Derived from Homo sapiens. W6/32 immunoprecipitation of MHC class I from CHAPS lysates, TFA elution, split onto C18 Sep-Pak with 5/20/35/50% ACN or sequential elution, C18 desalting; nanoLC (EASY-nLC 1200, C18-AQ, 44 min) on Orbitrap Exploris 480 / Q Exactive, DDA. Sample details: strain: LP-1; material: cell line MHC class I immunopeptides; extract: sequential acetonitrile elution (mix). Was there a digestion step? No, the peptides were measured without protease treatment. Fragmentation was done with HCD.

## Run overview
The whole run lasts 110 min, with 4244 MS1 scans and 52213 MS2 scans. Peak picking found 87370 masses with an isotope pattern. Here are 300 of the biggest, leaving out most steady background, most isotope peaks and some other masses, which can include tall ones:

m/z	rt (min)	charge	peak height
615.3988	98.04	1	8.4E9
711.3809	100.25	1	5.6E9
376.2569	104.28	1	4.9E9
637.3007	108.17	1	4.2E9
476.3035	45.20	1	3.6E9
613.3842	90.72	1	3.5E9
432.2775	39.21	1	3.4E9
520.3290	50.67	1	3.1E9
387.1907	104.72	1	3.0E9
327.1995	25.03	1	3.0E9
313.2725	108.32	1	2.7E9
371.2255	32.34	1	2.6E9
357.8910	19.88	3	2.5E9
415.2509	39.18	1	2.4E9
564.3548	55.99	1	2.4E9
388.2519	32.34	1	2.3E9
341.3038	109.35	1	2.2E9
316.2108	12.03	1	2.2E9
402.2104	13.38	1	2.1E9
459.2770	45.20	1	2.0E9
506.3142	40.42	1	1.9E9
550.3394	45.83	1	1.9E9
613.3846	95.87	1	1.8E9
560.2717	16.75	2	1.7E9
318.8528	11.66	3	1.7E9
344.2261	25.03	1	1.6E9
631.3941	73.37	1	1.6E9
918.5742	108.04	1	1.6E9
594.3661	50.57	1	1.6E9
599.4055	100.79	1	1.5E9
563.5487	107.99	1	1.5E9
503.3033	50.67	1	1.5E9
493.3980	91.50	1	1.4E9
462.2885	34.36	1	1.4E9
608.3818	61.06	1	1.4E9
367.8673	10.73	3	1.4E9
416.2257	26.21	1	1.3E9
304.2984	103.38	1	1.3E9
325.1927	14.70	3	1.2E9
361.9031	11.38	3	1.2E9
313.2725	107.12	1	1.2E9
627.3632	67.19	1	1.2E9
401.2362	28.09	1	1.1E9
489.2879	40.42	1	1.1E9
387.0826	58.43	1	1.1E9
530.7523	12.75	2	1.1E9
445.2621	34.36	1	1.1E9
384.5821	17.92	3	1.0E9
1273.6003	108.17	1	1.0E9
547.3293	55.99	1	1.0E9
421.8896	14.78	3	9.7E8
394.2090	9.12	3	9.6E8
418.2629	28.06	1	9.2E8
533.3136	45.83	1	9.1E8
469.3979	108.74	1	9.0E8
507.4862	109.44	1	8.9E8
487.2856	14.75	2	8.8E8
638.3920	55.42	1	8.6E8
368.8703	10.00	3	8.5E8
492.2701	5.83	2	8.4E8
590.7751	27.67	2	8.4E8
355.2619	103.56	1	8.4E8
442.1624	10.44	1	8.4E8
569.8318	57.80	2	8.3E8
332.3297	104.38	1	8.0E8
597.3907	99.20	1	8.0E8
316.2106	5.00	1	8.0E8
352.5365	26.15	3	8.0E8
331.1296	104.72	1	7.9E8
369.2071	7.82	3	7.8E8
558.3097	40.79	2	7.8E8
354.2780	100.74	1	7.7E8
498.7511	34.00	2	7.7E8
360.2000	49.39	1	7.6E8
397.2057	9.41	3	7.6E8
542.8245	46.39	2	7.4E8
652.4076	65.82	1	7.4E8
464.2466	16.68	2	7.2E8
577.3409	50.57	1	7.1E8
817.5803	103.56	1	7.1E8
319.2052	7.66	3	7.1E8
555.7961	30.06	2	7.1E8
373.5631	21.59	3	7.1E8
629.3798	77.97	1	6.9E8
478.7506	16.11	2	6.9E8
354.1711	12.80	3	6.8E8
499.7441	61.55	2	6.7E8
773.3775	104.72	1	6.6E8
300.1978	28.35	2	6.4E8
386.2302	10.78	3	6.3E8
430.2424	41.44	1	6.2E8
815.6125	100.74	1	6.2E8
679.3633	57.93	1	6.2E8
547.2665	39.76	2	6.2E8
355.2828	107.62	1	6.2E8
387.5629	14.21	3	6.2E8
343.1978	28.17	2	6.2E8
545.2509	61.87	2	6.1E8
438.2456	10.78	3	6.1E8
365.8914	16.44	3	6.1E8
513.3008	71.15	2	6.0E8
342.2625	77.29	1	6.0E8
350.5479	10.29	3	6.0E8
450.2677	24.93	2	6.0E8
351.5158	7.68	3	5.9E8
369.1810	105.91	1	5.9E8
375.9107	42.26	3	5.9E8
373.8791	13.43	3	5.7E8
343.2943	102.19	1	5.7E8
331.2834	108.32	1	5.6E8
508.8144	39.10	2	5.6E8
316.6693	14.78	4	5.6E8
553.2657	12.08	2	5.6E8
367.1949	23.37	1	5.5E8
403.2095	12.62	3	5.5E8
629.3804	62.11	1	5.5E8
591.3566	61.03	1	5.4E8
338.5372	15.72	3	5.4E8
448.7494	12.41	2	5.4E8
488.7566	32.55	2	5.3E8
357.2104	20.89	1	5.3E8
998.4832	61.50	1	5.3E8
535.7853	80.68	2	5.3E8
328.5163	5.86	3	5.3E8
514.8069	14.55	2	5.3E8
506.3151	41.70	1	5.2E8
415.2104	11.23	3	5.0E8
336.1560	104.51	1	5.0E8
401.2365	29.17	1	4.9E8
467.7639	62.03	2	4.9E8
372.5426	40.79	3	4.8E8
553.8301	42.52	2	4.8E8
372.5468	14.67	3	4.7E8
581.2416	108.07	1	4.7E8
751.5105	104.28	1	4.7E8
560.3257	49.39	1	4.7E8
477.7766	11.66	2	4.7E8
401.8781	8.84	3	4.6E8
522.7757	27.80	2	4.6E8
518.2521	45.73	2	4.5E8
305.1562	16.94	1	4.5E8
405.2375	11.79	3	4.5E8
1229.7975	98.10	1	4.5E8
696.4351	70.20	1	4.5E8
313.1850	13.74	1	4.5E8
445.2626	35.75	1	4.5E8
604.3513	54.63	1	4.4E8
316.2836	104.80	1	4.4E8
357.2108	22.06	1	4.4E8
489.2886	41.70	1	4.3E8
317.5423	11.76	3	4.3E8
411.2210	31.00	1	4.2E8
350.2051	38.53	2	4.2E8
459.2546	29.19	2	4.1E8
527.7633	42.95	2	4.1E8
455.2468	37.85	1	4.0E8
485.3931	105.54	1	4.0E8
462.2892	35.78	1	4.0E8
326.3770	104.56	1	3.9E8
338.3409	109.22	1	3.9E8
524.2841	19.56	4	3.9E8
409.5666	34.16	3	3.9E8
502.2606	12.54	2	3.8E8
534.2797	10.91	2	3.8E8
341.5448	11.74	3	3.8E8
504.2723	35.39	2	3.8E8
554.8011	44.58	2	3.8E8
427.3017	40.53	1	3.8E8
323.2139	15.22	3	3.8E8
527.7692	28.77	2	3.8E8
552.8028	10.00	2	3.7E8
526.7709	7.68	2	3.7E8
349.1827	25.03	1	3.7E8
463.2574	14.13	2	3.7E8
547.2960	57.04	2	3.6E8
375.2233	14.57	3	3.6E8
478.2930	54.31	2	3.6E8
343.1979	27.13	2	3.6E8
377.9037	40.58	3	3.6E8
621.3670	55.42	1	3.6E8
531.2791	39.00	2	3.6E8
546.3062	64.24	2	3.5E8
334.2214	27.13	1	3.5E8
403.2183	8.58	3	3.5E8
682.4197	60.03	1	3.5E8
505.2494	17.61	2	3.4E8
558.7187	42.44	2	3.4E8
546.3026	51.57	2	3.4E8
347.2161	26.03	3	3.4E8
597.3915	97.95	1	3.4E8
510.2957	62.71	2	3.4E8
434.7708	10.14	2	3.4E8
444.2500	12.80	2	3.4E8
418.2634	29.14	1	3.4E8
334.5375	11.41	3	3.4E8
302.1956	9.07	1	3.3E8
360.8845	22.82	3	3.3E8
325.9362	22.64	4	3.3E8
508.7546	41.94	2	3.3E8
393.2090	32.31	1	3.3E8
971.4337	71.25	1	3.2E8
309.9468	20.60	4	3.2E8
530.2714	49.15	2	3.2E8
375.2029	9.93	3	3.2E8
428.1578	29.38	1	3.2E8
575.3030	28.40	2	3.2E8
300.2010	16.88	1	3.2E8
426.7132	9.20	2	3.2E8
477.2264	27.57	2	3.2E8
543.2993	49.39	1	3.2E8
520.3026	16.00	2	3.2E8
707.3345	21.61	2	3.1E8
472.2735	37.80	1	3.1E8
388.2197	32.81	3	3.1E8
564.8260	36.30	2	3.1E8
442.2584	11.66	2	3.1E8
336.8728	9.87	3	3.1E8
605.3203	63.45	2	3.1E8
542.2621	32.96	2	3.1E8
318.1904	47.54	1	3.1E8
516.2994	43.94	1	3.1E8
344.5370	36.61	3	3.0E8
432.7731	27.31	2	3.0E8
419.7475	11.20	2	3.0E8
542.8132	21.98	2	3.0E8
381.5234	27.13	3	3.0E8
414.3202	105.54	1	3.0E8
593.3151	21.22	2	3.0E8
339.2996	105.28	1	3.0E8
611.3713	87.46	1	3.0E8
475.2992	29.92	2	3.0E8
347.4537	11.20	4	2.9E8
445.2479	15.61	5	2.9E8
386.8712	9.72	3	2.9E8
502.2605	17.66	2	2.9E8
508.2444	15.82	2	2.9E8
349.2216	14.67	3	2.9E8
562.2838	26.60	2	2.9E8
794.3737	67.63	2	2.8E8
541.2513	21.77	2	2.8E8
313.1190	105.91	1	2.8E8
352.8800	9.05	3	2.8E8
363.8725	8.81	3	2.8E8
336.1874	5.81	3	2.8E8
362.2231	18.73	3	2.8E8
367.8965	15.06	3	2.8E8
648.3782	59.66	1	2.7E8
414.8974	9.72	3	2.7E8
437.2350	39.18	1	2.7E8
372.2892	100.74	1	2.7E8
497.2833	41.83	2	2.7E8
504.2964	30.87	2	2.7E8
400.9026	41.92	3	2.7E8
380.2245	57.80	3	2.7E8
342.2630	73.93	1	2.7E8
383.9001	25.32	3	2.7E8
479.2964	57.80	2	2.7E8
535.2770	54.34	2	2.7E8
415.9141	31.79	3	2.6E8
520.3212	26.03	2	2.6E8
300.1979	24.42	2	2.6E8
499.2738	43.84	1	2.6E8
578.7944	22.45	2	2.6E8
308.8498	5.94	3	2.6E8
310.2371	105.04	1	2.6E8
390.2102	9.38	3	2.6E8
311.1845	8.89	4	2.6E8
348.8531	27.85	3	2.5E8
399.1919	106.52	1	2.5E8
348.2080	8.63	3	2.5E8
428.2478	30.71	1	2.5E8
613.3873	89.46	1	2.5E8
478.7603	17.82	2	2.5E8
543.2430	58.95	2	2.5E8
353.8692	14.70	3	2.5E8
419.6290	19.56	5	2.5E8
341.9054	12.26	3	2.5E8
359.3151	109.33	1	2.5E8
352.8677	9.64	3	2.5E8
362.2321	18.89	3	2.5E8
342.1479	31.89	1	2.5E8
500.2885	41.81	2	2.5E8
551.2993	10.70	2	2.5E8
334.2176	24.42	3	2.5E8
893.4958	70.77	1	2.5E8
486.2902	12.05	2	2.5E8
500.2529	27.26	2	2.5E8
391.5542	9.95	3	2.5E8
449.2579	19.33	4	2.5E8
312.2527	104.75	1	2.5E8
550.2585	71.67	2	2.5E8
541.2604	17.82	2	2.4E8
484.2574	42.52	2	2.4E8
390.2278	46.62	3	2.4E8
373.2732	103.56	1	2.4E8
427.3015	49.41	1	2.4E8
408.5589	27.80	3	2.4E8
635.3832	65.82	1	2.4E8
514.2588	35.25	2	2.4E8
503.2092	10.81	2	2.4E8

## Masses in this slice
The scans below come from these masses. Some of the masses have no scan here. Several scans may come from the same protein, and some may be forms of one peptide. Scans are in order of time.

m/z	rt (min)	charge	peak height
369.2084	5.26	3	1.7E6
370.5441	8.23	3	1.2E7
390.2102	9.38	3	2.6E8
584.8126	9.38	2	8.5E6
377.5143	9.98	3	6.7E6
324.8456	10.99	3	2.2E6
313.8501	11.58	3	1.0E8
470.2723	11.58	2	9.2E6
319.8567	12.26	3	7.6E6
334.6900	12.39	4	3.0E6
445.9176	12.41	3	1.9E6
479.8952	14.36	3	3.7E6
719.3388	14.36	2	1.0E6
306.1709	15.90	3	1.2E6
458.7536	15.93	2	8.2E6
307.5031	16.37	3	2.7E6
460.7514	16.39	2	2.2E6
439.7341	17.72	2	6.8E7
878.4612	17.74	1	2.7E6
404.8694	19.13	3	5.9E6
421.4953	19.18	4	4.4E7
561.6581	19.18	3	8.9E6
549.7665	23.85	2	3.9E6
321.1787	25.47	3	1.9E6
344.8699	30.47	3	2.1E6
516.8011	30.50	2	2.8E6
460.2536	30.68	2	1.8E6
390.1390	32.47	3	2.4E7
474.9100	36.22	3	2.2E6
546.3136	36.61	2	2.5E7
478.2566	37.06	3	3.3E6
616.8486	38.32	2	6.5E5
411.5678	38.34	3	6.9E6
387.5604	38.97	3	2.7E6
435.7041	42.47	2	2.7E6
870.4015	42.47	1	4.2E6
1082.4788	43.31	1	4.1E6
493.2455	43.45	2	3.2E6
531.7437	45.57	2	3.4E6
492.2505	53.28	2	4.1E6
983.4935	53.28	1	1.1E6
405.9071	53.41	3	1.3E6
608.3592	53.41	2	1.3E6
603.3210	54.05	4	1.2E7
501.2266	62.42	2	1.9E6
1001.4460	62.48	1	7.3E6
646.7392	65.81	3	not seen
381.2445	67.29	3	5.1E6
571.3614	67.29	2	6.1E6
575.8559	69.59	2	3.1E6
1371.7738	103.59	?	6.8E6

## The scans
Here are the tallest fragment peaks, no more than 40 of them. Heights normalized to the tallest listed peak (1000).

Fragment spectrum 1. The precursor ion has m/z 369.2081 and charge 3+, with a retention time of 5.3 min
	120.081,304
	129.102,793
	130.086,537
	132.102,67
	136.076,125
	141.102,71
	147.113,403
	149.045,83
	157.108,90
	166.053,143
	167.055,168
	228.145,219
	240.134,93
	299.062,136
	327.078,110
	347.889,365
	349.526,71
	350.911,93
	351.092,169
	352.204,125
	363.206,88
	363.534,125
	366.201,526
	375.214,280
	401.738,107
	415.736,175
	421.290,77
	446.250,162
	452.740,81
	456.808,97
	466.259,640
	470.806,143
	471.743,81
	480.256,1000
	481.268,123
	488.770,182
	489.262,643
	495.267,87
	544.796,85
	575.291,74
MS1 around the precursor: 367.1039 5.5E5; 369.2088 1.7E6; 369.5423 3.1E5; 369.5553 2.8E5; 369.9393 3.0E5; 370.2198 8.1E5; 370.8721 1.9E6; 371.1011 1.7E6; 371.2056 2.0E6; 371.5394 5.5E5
Matched peaks: 120.08 Imm-F | 129.10 y1-H2O | 130.09 y1-NH3 | 147.11 y1 | 228.15 b2 | 363.21 precursor-H2O+++ | 363.53 precursor-NH3+++ | 366.20 b6++ | 375.21 b3 | 415.74 b7++ | 446.25 b4 | 471.74 b8-NH3++ | 480.26 b8++ | 575.29 b5
Possible sequences: {"RAFAERVEK": "almost certain, 99%"}

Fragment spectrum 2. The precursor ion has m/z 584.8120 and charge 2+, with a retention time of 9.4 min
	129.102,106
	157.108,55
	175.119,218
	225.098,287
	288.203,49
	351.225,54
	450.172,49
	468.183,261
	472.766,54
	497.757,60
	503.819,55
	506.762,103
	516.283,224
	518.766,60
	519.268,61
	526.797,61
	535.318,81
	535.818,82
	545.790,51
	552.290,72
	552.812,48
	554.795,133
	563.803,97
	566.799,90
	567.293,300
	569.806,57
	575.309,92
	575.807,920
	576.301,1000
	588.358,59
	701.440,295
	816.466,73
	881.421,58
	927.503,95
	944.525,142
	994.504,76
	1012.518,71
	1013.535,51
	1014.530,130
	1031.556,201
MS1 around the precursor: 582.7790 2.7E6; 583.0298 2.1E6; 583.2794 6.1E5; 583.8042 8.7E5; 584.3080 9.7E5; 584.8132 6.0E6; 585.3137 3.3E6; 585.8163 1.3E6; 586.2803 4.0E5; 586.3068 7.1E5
Matched peaks: 157.11 y1-H2O | 175.12 y1 | 225.10 b2 | 288.20 y2 | 351.23 y6++ | 450.17 b4-H2O | 468.18 b4 | 472.77 y8++ | 497.76 b9++ | 516.28 y9++ | 575.81 precursor-H2O++ | 576.30 precursor-NH3++ | 588.36 y5 | 701.44 y6 | 816.47 y7 | 881.42 b8 | 927.50 y8-NH3 | 944.53 y8 | 994.50 b9 | 1014.53 y9-NH3 | 1031.56 y9
Possible sequences: {"HSQDLSGRLR": "almost certain, 99%"}

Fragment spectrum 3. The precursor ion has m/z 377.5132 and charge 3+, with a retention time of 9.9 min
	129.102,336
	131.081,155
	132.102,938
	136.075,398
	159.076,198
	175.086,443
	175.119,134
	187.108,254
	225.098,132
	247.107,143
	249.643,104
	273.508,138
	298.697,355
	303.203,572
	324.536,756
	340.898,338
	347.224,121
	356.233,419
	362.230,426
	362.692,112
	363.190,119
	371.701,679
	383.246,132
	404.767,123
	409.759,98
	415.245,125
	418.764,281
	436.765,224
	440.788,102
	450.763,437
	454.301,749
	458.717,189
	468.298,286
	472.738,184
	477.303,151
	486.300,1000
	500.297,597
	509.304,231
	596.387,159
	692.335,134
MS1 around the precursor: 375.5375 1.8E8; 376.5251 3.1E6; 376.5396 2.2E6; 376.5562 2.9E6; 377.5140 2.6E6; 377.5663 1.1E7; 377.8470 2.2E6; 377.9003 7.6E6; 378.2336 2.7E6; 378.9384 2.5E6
Matched peaks: 136.08 Imm-Y | 175.12 y1 | 187.11 a2 | 458.72 y7++ | 692.34 y5
Possible sequences: {"DVSHQEYPR": "less likely, 30%"}

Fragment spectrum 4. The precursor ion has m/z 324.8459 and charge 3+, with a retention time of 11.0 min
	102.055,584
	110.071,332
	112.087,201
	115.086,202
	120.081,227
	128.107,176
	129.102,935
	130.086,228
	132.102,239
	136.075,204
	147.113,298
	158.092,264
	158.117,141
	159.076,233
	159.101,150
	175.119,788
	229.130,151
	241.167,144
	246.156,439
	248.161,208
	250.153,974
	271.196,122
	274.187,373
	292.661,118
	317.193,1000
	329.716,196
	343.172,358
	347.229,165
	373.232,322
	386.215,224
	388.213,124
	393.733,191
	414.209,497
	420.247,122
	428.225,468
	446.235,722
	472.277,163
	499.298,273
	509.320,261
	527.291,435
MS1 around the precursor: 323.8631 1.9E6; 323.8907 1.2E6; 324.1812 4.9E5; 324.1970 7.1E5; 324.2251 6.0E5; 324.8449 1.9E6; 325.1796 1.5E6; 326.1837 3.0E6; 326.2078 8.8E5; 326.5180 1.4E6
Matched peaks: 102.06 Imm-E | 112.09 Imm-R-NH3 | 158.09 y1-NH3 | 159.08 a2 | 159.10 y3++ | 175.12 y1 | 229.13 y2-NH3 | 246.16 y2 | 317.19 y3 | 343.17 b3 | 386.22 a4 | 393.73 y7++ | 414.21 b4 | 420.25 y8-H2O++ | 428.23 y4-H2O | 446.24 y4 | 499.30 a5 | 527.29 b5
Possible sequences: {"DARALEAAR": "almost certain, 98%"}

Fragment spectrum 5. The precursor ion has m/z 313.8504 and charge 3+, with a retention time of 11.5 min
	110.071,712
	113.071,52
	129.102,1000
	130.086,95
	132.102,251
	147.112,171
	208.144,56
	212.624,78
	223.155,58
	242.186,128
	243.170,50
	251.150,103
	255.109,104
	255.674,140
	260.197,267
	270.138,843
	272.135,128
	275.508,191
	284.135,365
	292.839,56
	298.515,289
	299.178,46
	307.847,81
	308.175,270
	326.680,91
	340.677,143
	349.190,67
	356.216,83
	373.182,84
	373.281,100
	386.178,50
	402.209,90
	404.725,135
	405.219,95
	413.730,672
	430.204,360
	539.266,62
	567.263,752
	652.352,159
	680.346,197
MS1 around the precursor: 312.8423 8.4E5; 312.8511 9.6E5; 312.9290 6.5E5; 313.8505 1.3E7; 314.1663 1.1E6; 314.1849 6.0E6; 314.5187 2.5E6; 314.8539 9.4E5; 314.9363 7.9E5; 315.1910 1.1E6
Matched peaks: 110.07 Imm-H | 132.10 y1 | 223.16 int. HI-CO | 242.19 y2-H2O | 243.17 y2-NH3 | 251.15 int. HI | 255.11 b2-NH3 | 255.67 y4++ | 260.20 y2 | 272.14 b2 | 275.51 y7+++ | 284.14 b5++ | 307.85 precursor-H2O+++ | 308.18 precursor-NH3+++ | 340.68 b6++ | 373.18 b3 | 373.28 y3 | 402.21 a4 | 404.73 b7++ | 430.20 b4 | 539.27 a5 | 567.26 b5 | 652.35 a6 | 680.35 b6
Possible sequences: {"DRTGHIKL": "almost certain, 99%"}

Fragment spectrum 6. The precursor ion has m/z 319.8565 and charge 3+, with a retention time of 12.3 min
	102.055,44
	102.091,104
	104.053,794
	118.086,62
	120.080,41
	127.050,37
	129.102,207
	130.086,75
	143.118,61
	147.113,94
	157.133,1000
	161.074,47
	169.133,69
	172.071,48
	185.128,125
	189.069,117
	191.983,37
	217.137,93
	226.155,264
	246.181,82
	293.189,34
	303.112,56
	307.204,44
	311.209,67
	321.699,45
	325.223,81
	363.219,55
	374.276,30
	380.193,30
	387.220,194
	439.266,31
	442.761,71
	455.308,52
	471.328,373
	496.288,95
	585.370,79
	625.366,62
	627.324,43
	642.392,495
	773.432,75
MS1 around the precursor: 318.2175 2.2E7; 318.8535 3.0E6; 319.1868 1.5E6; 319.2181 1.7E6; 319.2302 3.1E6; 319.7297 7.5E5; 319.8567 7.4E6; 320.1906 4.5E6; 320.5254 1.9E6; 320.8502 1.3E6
Matched peaks: 104.05 Imm-M | 129.10 y1-H2O | 130.09 y1-NH3 | 147.11 y1 | 157.13 a2 | 161.07 int. MG-CO | 172.07 int. GN | 185.13 b2 | 189.07 int. MG | 226.16 int. PK | 246.18 y2 | 293.19 y5++ | 303.11 int. MGN | 321.70 y6++ | 325.22 int. PKV | 374.28 y3 | 387.22 y7++ | 439.27 int. NPKV | 471.33 y4 | 585.37 y5 | 625.37 y6-NH3 | 642.39 y6 | 773.43 y7
Possible sequences: {"AIMGNPKVK": "almost certain, 99%"}

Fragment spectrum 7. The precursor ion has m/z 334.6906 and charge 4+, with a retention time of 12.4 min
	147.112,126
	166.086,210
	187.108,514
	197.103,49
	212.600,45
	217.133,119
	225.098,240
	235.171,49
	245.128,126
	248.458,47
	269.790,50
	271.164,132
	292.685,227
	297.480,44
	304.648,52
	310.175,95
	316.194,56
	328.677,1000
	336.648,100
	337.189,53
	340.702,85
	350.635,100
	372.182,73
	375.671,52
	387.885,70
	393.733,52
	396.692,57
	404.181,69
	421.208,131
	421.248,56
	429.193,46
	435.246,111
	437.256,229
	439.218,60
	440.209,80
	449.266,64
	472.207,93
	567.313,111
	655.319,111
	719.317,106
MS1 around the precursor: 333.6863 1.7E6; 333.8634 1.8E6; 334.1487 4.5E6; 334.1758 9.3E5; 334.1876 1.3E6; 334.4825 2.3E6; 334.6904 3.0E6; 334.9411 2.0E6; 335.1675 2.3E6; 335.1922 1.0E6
Matched peaks: 147.11 y1 | 271.16 b4++ | 310.18 y2 | 328.68 b5++ | 340.70 y5++ | 421.21 y3-H2O | 439.22 y3 | 449.27 b7++ | 567.31 y4
Possible sequences: {"RLRDDIKEYK": "almost certain, 99%"}

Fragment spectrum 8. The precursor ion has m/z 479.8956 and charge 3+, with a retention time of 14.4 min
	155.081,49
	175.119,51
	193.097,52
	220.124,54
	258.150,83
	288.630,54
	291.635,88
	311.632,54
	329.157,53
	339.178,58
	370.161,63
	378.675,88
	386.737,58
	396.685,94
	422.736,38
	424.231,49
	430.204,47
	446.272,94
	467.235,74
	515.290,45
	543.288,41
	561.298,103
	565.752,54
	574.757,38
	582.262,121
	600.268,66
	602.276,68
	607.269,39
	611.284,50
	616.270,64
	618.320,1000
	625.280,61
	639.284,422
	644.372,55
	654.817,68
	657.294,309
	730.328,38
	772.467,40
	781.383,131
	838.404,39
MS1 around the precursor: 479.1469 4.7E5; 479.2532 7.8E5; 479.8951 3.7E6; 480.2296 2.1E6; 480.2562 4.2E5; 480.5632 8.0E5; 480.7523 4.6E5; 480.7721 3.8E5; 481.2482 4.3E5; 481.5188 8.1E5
Matched peaks: 291.64 b5-H2O++ | 329.16 int. GDR | 339.18 b3-H2O | 430.20 int. GDRT | 446.27 y4 | 467.24 b4-H2O | 543.29 y5-H2O | 561.30 y5 | 565.75 b10-H2O++ | 574.76 b10++ | 582.26 b5-H2O | 600.27 b5 | 616.27 b11-H2O++ | 618.32 y6 | 625.28 b11++ | 639.28 b6-H2O | 654.82 y12++ | 657.29 b6 | 781.38 y7 | 838.40 y8
Possible sequences: {"EARQDGYGDRTLG": "almost certain, 99%"}

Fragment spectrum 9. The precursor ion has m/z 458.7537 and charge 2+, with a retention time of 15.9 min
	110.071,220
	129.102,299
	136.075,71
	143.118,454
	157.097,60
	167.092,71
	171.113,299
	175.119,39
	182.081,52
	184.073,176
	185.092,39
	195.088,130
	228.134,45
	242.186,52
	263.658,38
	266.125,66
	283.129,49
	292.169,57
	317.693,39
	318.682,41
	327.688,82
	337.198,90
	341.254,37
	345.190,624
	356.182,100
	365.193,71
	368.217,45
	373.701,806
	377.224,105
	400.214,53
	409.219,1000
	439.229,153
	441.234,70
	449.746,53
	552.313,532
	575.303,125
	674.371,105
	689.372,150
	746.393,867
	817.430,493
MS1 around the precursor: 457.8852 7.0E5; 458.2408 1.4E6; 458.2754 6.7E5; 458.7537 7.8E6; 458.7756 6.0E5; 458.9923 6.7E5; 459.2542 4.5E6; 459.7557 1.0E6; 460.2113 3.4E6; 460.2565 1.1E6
Matched peaks: 110.07 Imm-H | 136.08 Imm-Y | 143.12 a2 | 167.09 int. GH-CO | 171.11 b2 | 182.08 y1 | 195.09 int. GH | 228.13 b3 | 266.13 int. AGH | 283.13 y2 | 317.69 b6++ | 337.20 a4 | 345.19 y5++ | 365.19 b4 | 368.22 b7++ | 373.70 y6++ | 400.21 y7-H2O++ | 409.22 y7++ | 439.23 y3 | 449.75 precursor-H2O++ | 552.31 y4 | 689.37 y5 | 746.39 y6 | 817.43 y7
Possible sequences: {"VAGHLRTY": "almost certain, 99%"}

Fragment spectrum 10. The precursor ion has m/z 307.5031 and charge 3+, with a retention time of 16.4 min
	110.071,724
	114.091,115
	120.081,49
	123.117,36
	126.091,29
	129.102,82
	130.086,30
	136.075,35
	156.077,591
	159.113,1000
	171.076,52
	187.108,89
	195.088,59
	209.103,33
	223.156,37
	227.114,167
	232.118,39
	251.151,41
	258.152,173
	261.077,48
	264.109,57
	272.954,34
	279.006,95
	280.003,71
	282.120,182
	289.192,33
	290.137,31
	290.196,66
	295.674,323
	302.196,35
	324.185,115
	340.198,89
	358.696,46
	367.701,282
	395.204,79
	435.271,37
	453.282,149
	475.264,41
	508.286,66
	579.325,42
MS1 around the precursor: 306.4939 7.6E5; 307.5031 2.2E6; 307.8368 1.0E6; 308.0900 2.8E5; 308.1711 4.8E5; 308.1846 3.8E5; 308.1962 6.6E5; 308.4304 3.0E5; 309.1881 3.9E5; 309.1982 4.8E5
Matched peaks: 110.07 Imm-H | 156.08 y1 | 159.11 a2 | 187.11 b2 | 195.09 int. GH | 209.10 y2-H2O | 223.16 int. HL-CO | 227.11 y2 | 251.15 int. HL | 264.11 int. SGH-H2O | 282.12 int. SGH | 295.67 y5++ | 324.19 y6++ | 340.20 y3 | 358.70 y7-H2O++ | 367.70 y7++ | 395.20 int. SGHL | 435.27 y4-H2O | 453.28 y4
Possible sequences: {"SVSGHLLAH": "almost certain, 99%"}

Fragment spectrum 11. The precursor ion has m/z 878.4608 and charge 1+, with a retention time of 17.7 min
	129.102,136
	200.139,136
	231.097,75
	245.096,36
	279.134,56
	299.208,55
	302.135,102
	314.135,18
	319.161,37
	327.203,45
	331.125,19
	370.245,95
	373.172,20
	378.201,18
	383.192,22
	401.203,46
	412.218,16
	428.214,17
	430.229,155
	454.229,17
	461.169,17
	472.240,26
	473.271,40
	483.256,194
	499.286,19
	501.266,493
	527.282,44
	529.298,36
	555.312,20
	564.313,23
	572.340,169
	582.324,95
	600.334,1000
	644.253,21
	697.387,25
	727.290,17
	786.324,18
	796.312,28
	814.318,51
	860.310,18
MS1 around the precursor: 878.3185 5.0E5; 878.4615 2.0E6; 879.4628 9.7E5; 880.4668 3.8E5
Matched peaks: 200.14 int. AK | 231.10 b2 | 279.13 y2 | 299.21 int. KAV | 302.14 b3 | 370.25 int. AKAV | 378.20 y3 | 412.22 b4-H2O | 430.23 b4 | 473.27 a5 | 483.26 b5-H2O | 501.27 b5 | 572.34 a6 | 582.32 b6-H2O | 600.33 b6 | 697.39 b7
Possible sequences: {"TEAKAVPY": "almost certain, 99%"}

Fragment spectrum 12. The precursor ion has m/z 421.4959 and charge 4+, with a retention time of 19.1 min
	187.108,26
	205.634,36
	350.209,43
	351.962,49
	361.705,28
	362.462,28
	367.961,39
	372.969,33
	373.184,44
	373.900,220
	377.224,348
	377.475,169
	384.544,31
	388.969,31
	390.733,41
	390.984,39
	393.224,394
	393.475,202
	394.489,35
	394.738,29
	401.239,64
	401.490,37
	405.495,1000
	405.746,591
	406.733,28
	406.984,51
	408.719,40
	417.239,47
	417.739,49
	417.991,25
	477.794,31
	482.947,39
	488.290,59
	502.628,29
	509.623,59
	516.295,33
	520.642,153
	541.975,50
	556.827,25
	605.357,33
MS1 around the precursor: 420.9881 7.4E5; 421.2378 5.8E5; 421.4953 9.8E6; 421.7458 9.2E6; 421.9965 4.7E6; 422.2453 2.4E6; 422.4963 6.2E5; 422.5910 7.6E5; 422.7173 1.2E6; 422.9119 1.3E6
Matched peaks: 205.63 b3++ | 350.21 b10+++ | 361.71 b7++ | 405.50 precursor-CH4SO++++ | 405.75 precursor-CH4SO++++ M+1 | 417.24 precursor-NH3++++ | 509.62 y14+++ | 516.30 b10-NH3++
Possible sequences: {"RPRPGTGLGRVM(+15.99)RTL": "highly likely, 90%"}

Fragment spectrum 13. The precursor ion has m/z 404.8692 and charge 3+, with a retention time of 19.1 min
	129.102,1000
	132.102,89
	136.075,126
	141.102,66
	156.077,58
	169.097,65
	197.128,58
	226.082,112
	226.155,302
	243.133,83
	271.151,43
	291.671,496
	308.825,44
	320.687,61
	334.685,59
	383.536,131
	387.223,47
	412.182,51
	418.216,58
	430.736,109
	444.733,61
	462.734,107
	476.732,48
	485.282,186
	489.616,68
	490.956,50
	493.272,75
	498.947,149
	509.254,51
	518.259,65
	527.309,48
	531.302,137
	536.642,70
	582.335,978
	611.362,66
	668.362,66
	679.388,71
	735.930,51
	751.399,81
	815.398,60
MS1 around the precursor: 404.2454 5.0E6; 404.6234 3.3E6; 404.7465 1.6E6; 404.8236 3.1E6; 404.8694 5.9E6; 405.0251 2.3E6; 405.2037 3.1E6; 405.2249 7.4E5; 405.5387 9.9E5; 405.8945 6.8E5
Matched peaks: 132.10 y1 | 243.13 y2-H2O | 271.15 b2 | 334.69 b5++ | 383.54 precursor-CH4SO+++ | 418.22 b3 | 476.73 b7++ | 531.30 b4 | 668.36 b5 | 751.40 b6-CH4SO | 815.40 b6
Possible sequences: {"NRFLHM(+15.99)HEL": "highly likely, 90%"}

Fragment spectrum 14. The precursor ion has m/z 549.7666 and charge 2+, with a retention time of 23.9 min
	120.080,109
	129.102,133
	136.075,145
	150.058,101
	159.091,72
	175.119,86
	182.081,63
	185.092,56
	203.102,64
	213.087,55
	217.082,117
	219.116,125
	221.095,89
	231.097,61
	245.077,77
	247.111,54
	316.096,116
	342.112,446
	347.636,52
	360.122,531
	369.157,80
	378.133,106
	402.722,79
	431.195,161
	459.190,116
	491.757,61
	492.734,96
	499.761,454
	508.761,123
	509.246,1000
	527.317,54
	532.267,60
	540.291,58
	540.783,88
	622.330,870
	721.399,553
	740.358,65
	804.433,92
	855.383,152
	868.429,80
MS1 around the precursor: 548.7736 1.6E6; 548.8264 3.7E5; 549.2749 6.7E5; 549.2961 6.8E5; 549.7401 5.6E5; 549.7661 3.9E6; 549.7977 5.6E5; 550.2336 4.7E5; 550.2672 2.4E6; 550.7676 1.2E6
Matched peaks: 136.08 Imm-Y | 175.12 y1 | 203.10 a2 | 213.09 b2-H2O | 219.12 int. M(+15.99)V-CO | 231.10 b2 | 247.11 int. M(+15.99)V | 360.12 b3-H2O | 378.13 b3 | 459.19 b4-H2O | 509.25 y4 | 622.33 y5 | 721.40 y6 | 804.43 y7-CH4SO | 868.43 y7
Possible sequences: {"ETM(+15.99)VIGNYR": "almost certain, 99%"}

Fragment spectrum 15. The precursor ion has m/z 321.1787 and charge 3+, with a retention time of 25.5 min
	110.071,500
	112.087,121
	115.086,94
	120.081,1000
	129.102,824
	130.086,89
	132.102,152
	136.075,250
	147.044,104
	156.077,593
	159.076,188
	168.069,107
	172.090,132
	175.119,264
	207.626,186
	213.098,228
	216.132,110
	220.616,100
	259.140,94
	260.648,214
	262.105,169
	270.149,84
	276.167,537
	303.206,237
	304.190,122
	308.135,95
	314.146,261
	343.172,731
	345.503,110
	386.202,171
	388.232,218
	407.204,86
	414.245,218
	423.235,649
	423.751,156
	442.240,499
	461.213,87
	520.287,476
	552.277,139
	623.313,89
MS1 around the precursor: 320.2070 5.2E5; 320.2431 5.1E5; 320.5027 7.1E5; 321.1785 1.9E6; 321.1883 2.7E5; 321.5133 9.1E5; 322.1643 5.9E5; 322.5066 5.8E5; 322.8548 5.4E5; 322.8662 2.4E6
Matched peaks: 112.09 Imm-R-NH3 | 120.08 Imm-F | 159.08 a2 | 172.09 b3++ | 175.12 y1 | 259.14 y2-NH3 | 260.65 y4++ | 270.15 b5++ | 276.17 y2 | 343.17 b3 | 388.23 y6++ | 414.25 a4 | 423.24 y3 | 423.75 y7++ | 442.24 b4 | 520.29 y4
Possible sequences: {"DARVPFTR": "almost certain, 99%"}

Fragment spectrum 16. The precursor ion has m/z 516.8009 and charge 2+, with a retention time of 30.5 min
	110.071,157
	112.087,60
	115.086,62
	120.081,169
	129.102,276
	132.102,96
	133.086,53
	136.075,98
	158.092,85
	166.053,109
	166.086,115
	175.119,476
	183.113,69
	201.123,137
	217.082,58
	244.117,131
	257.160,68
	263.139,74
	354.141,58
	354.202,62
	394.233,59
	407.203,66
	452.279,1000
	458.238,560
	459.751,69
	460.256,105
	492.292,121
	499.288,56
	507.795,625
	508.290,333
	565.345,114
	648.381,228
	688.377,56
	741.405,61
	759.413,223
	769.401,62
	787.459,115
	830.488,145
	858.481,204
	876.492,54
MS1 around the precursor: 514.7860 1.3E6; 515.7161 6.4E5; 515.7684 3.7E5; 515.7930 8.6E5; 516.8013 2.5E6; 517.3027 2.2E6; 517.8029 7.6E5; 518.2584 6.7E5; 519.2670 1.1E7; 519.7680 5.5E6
Matched peaks: 112.09 Imm-R-NH3 | 120.08 Imm-F | 158.09 y1-NH3 | 175.12 y1 | 201.12 a2 | 257.16 y2-NH3 | 394.23 y7-NH3++ | 452.28 y8++ | 492.29 y4 | 507.80 precursor-H2O++ | 508.29 precursor-NH3++ | 648.38 y6 | 688.38 b6 | 741.41 b7-H2O | 759.41 b7 | 787.46 y7-NH3 | 830.49 a8 | 858.48 b8
Possible sequences: {"EVRGVFAVR": "almost certain, 99%"}

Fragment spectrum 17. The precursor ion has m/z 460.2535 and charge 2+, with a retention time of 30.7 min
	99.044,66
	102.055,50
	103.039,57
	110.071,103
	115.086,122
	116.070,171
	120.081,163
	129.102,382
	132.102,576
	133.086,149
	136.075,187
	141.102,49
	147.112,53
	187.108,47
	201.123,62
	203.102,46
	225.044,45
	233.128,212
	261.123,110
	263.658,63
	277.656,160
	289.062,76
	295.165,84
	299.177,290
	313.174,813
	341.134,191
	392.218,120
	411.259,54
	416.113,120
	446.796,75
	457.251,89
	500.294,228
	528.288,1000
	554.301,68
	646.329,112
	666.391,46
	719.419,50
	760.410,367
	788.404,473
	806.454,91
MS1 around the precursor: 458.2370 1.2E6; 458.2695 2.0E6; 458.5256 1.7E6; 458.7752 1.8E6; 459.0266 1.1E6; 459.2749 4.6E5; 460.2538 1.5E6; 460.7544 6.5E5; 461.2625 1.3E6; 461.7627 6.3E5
Matched peaks: 132.10 y1 | 136.08 Imm-Y | 233.13 int. PY-CO | 261.12 int. PY | 295.17 y2 | 313.17 b7++ | 392.22 y3 | 457.25 b5 | 500.29 a6 | 528.29 b6 | 760.41 a8 | 788.40 b8
Possible sequences: {"GTRAAAPYL": "almost certain, 99%"}

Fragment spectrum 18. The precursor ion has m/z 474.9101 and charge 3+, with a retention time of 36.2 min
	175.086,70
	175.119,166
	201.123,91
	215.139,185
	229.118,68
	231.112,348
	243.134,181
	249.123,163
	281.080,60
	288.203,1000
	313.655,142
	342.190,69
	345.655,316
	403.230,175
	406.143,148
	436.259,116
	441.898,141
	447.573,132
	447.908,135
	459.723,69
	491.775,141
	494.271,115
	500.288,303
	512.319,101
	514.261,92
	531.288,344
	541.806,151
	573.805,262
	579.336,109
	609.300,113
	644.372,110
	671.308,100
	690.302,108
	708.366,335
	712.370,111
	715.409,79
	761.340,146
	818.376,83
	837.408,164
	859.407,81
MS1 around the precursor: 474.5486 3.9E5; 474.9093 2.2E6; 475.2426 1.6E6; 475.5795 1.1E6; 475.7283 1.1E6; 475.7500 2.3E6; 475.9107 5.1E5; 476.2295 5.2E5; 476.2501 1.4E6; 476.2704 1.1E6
Matched peaks: 175.12 y1 | 201.12 int. DL-CO | 229.12 int. DL | 249.12 a2 | 288.20 y2 | 345.66 b5-H2O++ | 403.23 y3 | 406.14 b3-H2O | 436.26 y7++ | 491.78 y8-NH3++ | 500.29 y8++ | 514.26 y4-NH3 | 531.29 y4 | 541.81 y9-CH4SO++ | 573.81 y9++ | 644.37 y5 | 690.30 b5-H2O | 715.41 y6 | 761.34 b6-H2O
Possible sequences: {"EFM(+15.99)QRALQDLR": "almost certain, 99%"}

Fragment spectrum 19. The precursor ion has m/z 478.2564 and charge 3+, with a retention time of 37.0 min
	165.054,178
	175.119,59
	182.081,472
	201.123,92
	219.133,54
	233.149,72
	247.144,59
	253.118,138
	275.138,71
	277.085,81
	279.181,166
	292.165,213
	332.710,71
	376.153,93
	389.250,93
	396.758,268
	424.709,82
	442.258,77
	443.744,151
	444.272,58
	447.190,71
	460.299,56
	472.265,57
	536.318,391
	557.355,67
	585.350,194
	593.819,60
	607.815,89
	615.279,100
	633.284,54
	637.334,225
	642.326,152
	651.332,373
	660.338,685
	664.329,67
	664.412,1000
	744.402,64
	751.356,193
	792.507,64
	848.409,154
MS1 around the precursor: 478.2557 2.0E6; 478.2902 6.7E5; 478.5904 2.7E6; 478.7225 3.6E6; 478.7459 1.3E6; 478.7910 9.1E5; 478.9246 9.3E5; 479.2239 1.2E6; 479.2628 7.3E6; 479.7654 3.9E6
Matched peaks: 175.12 b3-H2O++ | 201.12 y2-H2O | 219.13 y2 | 424.71 y8++ | 447.19 int. FPSD | 472.27 int. PRAF | 557.36 a5 | 585.35 b5 | 607.82 b11++ | 642.33 b12-H2O++ | 651.33 b12++ | 660.34 y12++ | 664.33 y6 | 751.36 y7 | 848.41 y8
Possible sequences: {"IPRAFPSDRSSSL": "almost certain, 99%"}

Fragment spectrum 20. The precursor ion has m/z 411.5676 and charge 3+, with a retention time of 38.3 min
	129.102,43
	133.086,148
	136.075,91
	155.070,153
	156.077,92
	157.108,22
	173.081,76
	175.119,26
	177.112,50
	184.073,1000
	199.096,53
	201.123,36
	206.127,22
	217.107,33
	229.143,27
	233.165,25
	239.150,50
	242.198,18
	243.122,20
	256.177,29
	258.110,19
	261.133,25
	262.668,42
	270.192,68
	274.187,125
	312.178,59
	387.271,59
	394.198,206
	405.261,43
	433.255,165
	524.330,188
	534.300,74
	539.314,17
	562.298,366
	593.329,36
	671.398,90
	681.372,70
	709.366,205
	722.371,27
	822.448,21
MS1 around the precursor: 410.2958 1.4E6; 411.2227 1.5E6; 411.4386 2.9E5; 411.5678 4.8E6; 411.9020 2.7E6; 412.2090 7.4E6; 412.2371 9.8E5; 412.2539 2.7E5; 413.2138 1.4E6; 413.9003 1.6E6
Matched peaks: 136.08 Imm-Y | 156.08 y1 | 206.13 y3++ | 242.20 a2 | 262.67 y4++ | 270.19 b2 | 312.18 y2 | 405.26 a3 | 433.26 b3 | 524.33 y4 | 534.30 a4 | 539.31 b8++ | 562.30 b4 | 671.40 y5 | 681.37 a5 | 709.37 b5 | 822.45 b6
Possible sequences: {"RLYEFIVRH": "almost certain, 99%"}

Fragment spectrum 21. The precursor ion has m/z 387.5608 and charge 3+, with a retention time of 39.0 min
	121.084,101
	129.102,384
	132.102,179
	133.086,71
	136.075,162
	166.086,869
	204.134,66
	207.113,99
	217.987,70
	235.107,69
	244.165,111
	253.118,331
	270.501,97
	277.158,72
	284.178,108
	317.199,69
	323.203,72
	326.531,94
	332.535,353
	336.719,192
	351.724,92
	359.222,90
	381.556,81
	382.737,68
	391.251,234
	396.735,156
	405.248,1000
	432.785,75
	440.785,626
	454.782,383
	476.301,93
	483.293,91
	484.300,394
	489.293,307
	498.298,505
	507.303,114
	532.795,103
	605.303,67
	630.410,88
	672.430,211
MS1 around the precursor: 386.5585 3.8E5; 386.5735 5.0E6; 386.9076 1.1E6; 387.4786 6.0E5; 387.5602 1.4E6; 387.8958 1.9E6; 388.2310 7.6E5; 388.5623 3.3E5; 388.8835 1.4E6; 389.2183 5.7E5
Matched peaks: 166.09 y1 | 235.11 y2-H2O | 253.12 y2 | 336.72 b5++ | 381.56 precursor-H2O+++ | 396.74 b6-NH3++ | 405.25 b6++ | 454.78 b7++ | 489.29 b8-H2O++ | 498.30 b8++ | 507.30 y8++ | 672.43 b5
Possible sequences: {"FRLVRHVSF": "almost certain, 99%"}

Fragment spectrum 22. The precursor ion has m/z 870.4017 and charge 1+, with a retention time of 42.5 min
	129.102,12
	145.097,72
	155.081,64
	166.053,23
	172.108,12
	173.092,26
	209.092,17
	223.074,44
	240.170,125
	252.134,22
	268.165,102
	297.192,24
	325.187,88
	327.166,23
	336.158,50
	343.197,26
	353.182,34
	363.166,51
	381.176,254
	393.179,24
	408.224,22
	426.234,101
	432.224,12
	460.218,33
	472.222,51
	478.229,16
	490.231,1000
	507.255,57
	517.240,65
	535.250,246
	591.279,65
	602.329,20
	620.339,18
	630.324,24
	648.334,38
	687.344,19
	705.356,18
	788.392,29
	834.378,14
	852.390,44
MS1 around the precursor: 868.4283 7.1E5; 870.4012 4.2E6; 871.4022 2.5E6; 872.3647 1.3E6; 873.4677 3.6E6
Matched peaks: 145.10 int. AT-CO | 155.08 int. PG | 166.05 y1 | 173.09 int. AT | 209.09 b2 | 223.07 y2 | 252.13 a3 | 268.17 int. PGL | 325.19 int. PGLG | 327.17 int. ATPG | 336.16 y3 | 353.18 a4 | 363.17 b4-H2O | 381.18 b4 | 393.18 y4 | 426.23 y5-CH4SO | 460.22 b5-H2O | 478.23 b5 | 490.23 y5 | 507.26 a6 | 517.24 b6-H2O | 535.25 b6 | 591.28 y6 | 620.34 a7 | 630.32 b7-H2O | 648.33 b7 | 687.34 b8-H2O | 705.36 b8 | 852.39 precursor-H2O
Possible sequences: {"(-17.03)-QPATPGLGM(+15.99)": "almost certain, 99%"}

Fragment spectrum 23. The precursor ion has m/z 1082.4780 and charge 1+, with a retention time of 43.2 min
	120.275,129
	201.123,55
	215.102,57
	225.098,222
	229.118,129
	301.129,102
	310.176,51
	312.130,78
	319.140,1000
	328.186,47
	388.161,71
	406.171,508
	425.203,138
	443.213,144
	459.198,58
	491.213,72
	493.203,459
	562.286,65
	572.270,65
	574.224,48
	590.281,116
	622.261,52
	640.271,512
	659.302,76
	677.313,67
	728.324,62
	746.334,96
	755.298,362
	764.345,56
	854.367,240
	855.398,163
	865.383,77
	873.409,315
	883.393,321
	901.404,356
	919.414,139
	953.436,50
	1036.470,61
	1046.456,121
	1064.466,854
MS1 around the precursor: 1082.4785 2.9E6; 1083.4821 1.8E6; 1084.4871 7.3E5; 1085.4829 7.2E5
Matched peaks: 201.12 a2 | 215.10 int. VD | 225.10 int. SH | 229.12 b2 | 301.13 y2-H2O | 312.13 int. SSH | 319.14 y2 | 328.19 b3 | 388.16 y3-H2O | 406.17 y3 | 425.20 b4-H2O | 443.21 b4 | 459.20 int. FSSH | 493.20 y4 | 562.29 a5 | 572.27 b5-H2O | 590.28 b5 | 622.26 y5-H2O | 640.27 y5 | 659.30 b6-H2O | 677.31 b6 | 746.33 b7-H2O | 755.30 y6 | 764.35 b7 | 854.37 y7 | 873.41 a8 | 883.39 b8-H2O | 901.40 b8 | 953.44 y8 | 1064.47 precursor-H2O
Possible sequences: {"EVVDFSSHY": "almost certain, 99%"}

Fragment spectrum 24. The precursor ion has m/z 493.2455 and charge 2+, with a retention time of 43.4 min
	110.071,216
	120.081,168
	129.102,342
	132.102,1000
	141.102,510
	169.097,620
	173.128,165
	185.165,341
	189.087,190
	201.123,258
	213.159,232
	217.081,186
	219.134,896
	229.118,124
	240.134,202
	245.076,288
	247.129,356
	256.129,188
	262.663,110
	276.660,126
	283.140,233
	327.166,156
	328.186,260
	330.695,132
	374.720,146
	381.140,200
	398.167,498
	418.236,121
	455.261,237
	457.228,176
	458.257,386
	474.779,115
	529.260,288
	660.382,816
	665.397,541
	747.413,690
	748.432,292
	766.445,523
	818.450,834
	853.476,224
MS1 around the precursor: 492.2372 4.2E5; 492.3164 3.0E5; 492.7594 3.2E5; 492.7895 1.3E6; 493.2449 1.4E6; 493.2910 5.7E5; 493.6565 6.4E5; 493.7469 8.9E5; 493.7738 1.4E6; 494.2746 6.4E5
Matched peaks: 132.10 y1 | 185.17 a2 | 213.16 b2 | 229.12 y2-H2O | 247.13 y2 | 283.14 int. PGQ | 328.19 b3 | 398.17 int. PGQD | 457.23 b4 | 529.26 y5
Possible sequences: {"VLDEPGQDL": "highly likely, 95%"}

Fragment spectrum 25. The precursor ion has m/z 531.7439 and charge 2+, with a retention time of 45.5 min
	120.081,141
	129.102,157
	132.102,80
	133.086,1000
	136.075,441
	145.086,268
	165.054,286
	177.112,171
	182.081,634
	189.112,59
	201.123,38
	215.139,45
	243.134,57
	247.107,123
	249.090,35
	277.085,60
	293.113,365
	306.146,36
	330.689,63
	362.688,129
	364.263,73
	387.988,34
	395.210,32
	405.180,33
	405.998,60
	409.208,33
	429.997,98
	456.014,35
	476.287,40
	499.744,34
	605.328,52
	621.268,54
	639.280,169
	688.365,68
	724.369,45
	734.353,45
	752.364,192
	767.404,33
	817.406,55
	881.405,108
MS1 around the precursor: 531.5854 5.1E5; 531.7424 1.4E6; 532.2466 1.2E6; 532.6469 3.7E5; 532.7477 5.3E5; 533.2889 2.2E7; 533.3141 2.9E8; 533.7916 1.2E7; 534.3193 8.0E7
Matched peaks: 120.08 Imm-F | 136.08 Imm-Y | 182.08 y1 | 215.14 int. LE-CO | 243.13 int. LE | 249.09 a2 | 277.09 b2 | 293.11 y2-H2O | 405.18 b3 | 476.29 int. KSFL | 499.74 precursor-CH4SO++ | 621.27 b5-H2O | 639.28 b5 | 688.37 b6-CH4SO | 724.37 a6 | 734.35 b6-H2O | 752.36 b6 | 817.41 b7-CH4SO | 881.41 b7
Possible sequences: {"M(+15.99)EKSFLEY": "almost certain, 99%"}

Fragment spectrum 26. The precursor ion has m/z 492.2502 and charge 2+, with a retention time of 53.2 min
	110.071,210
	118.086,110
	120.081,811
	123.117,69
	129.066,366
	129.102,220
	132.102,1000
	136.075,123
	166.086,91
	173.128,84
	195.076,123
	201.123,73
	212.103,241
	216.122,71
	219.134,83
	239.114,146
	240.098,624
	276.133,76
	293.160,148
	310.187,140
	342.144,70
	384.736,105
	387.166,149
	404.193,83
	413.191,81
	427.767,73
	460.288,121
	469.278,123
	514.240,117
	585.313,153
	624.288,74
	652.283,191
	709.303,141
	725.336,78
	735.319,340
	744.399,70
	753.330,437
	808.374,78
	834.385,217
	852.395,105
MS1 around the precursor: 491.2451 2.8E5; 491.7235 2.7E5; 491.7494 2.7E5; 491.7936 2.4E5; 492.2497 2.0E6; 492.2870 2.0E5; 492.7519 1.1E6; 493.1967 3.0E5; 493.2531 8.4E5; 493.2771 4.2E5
Matched peaks: 110.07 Imm-H | 120.08 Imm-F | 132.10 y1 | 173.13 int. TV-CO | 201.12 int. TV | 212.10 a2 | 239.11 int. HT | 240.10 b2 | 276.13 int. QF | 387.17 b3 | 404.19 int. QFQ | 413.19 int. FQH | 469.28 y4 | 514.24 int. FQHT | 624.29 a5 | 652.28 b5 | 725.34 a6 | 735.32 b6-H2O | 744.40 y6 | 753.33 b6 | 834.39 b7-H2O | 852.40 b7
Possible sequences: {"(-17.03)-QQFQHTVL": "almost certain, 99%"}

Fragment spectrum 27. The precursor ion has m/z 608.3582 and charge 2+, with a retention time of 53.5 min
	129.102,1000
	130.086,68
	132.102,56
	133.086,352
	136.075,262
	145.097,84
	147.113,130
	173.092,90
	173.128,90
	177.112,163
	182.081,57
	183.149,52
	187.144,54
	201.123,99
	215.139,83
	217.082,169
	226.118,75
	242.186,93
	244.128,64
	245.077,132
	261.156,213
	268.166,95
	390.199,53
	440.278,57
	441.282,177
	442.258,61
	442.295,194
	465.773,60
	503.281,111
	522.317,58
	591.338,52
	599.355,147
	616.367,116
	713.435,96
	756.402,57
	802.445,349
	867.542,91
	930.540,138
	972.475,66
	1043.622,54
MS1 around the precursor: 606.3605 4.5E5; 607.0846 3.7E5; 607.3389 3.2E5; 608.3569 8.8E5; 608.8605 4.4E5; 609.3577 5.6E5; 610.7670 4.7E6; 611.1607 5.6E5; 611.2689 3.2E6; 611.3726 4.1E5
Matched peaks: 129.10 y1-H2O | 130.09 y1-NH3 | 145.10 a2 | 147.11 y1 | 173.09 b2 | 244.13 y2-NH3 | 261.16 y2 | 268.17 b3-H2O | 390.20 y3 | 465.77 y7++ | 503.28 y4 | 522.32 y8++ | 599.36 precursor-H2O++ | 616.37 y5 | 713.44 b6 | 802.45 y6 | 930.54 y7 | 1043.62 y8
Possible sequences: {"ATLKWILENK": "almost certain, 99%"}

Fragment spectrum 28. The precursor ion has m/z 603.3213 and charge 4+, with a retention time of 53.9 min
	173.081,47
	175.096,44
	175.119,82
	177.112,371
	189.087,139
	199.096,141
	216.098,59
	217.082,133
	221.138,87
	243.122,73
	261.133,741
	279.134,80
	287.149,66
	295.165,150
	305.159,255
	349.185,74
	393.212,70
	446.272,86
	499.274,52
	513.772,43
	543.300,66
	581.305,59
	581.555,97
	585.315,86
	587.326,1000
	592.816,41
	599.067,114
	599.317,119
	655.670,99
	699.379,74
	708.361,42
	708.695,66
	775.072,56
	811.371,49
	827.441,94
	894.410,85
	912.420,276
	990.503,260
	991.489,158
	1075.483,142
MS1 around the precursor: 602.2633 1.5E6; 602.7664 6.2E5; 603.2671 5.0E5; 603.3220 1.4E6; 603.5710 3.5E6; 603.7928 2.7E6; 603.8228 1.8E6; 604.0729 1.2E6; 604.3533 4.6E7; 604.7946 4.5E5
Matched peaks: 175.12 y1 | 446.27 y4 | 599.07 precursor-NH3++++ | 599.32 precursor-NH3++++ M+1 | 655.67 b16+++ | 708.36 b18+++ | 708.70 b18+++ M+1
Possible sequences: {"APYRERVEFLRPSFTDGTIR": "about even, 60%"}

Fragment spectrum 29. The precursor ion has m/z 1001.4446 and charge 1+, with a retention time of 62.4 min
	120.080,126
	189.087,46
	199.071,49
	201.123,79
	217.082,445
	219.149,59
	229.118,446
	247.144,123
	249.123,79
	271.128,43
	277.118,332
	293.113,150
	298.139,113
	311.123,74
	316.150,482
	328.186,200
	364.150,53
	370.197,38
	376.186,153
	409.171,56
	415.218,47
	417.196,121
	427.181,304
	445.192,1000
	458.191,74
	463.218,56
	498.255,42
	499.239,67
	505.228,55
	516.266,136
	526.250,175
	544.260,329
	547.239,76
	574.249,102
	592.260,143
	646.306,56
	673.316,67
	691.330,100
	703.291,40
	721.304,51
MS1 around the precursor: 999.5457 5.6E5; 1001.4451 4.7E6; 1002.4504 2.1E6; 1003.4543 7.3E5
Matched peaks: 120.08 Imm-F | 189.09 a2 | 201.12 int. EV-CO | 217.08 b2 | 219.15 int. VF-CO | 229.12 int. EV | 247.14 int. VF | 249.12 int. FE-CO | 277.12 int. FE | 293.11 y2-H2O | 311.12 y2 | 316.15 b3 | 328.19 int. VEV | 376.19 int. EVF | 417.20 a4 | 427.18 b4-H2O | 445.19 b4 | 458.19 y3 | 505.23 int. EVFE | 516.27 a5 | 526.25 b5-H2O | 544.26 b5 | 673.32 b6-H2O | 691.33 b6
Possible sequences: {"SEVEVFEY": "almost certain, 99%"}

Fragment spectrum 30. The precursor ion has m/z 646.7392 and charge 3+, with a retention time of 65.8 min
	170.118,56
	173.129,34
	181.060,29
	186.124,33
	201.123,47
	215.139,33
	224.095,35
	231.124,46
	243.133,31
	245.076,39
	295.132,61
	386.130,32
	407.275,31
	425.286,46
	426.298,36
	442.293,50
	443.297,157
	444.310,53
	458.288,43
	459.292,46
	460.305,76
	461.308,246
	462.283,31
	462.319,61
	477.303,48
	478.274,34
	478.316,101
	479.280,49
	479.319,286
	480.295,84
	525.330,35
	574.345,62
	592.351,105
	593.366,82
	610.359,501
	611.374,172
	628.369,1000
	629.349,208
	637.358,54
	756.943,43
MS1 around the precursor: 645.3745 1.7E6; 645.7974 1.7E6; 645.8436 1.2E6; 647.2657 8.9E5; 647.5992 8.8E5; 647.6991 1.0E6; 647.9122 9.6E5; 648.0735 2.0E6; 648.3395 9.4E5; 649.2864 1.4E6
Matched peaks: none made
Possible sequences: unassigned

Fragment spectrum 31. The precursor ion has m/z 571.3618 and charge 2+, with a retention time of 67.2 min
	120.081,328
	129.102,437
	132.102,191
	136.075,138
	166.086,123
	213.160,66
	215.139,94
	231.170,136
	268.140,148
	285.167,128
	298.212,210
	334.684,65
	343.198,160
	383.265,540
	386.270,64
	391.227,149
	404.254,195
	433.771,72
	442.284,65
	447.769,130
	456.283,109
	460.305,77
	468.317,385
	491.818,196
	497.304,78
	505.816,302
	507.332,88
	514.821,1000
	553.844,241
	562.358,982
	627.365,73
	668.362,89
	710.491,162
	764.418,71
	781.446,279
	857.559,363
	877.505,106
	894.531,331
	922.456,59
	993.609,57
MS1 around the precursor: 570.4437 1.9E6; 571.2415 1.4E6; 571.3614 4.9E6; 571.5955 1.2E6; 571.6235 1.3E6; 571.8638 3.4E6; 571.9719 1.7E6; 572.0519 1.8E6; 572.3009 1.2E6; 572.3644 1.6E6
Matched peaks: 120.08 Imm-F | 132.10 y1 | 213.16 y2-H2O | 231.17 y2 | 268.14 b2-NH3 | 285.17 b2 | 334.68 b5-NH3++ | 343.20 b5++ | 391.23 b6-NH3++ | 447.77 b7-NH3++ | 456.28 b7++ | 497.30 b8-NH3++ | 505.82 b8++ | 507.33 y8++ | 562.36 precursor-H2O++ | 668.36 b5-NH3 | 710.49 y6 | 781.45 b6-NH3 | 857.56 y7 | 894.53 b7-NH3
Possible sequences: {"QRFPRILVL": "almost certain, 99%"}

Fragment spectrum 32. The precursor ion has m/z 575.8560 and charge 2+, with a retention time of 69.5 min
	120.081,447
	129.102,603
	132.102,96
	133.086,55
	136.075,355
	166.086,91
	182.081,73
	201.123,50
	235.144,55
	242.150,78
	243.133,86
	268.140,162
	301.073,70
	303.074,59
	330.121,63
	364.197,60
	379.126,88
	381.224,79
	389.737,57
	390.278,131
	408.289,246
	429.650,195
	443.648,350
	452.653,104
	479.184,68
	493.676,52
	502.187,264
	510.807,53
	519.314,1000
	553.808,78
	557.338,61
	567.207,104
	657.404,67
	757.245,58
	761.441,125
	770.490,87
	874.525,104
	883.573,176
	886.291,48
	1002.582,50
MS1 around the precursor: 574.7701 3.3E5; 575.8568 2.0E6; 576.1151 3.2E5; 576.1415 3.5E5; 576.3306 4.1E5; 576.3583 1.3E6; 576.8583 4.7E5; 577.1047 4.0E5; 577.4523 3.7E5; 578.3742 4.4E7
Matched peaks: 132.10 y1 | 242.15 y2-H2O | 243.13 y2-NH3 | 268.14 b2 | 364.20 b3-NH3 | 381.22 b3 | 389.74 b6++ | 657.40 y5 | 761.44 b6-NH3 | 770.49 y6 | 874.53 b7-NH3 | 883.57 y7 | 1002.58 b8-NH3
Possible sequences: {"(-17.03)-QRILQRLQL": "highly likely, 95%"}

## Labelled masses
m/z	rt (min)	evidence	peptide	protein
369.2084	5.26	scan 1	RAFAERVEK	BPTF
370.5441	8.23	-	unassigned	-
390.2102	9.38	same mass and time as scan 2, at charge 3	HSQDLSGRLR	APOBEC3G
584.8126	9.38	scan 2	HSQDLSGRLR	APOBEC3G
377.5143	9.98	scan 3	DVSHQEYPR (only a guess)	HBP1, if the peptide is right
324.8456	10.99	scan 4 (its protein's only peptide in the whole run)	DARALEAAR	LYRM7 (rests on one peptide)
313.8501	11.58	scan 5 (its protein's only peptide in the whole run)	DRTGHIKL	CIT (rests on one peptide)
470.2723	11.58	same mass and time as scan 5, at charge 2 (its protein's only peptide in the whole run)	DRTGHIKL	CIT (rests on one peptide)
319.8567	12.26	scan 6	AIMGNPKVK	HBG1 (or a close relative)
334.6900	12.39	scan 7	RLRDDIKEYK	BICD2
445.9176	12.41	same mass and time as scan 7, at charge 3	RLRDDIKEYK	BICD2
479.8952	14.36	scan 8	EARQDGYGDRTLG	NECTIN1
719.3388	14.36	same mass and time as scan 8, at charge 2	EARQDGYGDRTLG	NECTIN1
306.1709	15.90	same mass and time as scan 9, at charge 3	VAGHLRTY	NUP210
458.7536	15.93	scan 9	VAGHLRTY	NUP210
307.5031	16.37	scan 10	SVSGHLLAH	TOP3A
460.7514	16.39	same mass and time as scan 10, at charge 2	SVSGHLLAH	TOP3A
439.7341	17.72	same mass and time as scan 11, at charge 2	TEAKAVPY	GTF2I
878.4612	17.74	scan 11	TEAKAVPY	GTF2I
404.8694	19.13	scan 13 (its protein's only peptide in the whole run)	NRFLHM(+15.99)HEL	GNPTAB (rests on one peptide)
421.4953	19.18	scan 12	RPRPGTGLGRVM(+15.99)RTL	TMED9
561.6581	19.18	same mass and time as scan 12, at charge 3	RPRPGTGLGRVM(+15.99)RTL	TMED9
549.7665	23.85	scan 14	ETM(+15.99)VIGNYR	TMED9 (or a close relative)
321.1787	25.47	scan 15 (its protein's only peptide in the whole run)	DARVPFTR	ZSWIM4 (rests on one peptide)
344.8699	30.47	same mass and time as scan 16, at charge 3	EVRGVFAVR	ARSA
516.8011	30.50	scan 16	EVRGVFAVR	ARSA
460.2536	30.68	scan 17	GTRAAAPYL	TMEM102
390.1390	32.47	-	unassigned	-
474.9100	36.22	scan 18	EFM(+15.99)QRALQDLR	NICOL1
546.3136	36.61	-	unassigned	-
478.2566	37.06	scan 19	IPRAFPSDRSSSL	GAB1
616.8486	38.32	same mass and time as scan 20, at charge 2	RLYEFIVRH	TOP3A
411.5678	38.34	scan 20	RLYEFIVRH	TOP3A
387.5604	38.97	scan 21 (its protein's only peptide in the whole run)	FRLVRHVSF	EIF2S3B (rests on one peptide)
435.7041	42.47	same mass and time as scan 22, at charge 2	(-17.03)-QPATPGLGM(+15.99)	TMED9
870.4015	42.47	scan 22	(-17.03)-QPATPGLGM(+15.99)	TMED9
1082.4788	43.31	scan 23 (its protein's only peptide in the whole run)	EVVDFSSHY	FBXL4 (rests on one peptide)
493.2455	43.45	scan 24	VLDEPGQDL	ZMYM3
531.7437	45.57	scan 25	M(+15.99)EKSFLEY	UBE2Z
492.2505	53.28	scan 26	(-17.03)-QQFQHTVL	ALG8
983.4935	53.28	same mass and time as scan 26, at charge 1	(-17.03)-QQFQHTVL	ALG8
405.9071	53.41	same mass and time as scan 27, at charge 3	ATLKWILENK	GTF2I (or a close relative)
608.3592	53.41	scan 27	ATLKWILENK	GTF2I (or a close relative)
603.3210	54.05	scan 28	APYRERVEFLRPSFTDGTIR (uncertain)	NECTIN1, if the peptide is right
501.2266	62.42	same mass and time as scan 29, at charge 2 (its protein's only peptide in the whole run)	SEVEVFEY	CD46 (rests on one peptide)
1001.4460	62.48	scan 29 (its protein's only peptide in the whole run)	SEVEVFEY	CD46 (rests on one peptide)
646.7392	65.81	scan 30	unassigned	-
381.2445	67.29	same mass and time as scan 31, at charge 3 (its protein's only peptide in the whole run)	QRFPRILVL	USP21 (rests on one peptide)
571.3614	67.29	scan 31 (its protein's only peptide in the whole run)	QRFPRILVL	USP21 (rests on one peptide)
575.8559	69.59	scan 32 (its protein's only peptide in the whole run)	(-17.03)-QRILQRLQL	MSL1 (rests on one peptide)
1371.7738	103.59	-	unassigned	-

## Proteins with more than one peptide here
- Scans 10 and 20: 2 peptides of DNA topoisomerase 3-alpha (TOP3A, Q13472). These scans cover residues 88-96 and 432-440 of its 1001 residues.
- Scans 11 and 27: 2 peptides of General transcription factor II-I (GTF2I, P78347). These scans cover residues 168-177 and 485-492 of its 998 residues. 1 of the peptides could also come from a close relative.
- Scans 12, 14 and 22: 3 peptides of Transmembrane emp24 domain-containing protein 9 (TMED9, Q9BVK6). These scans cover residues 11-25, 57-65 and 77-85 of its 235 residues. 1 of the peptides could also come from a close relative.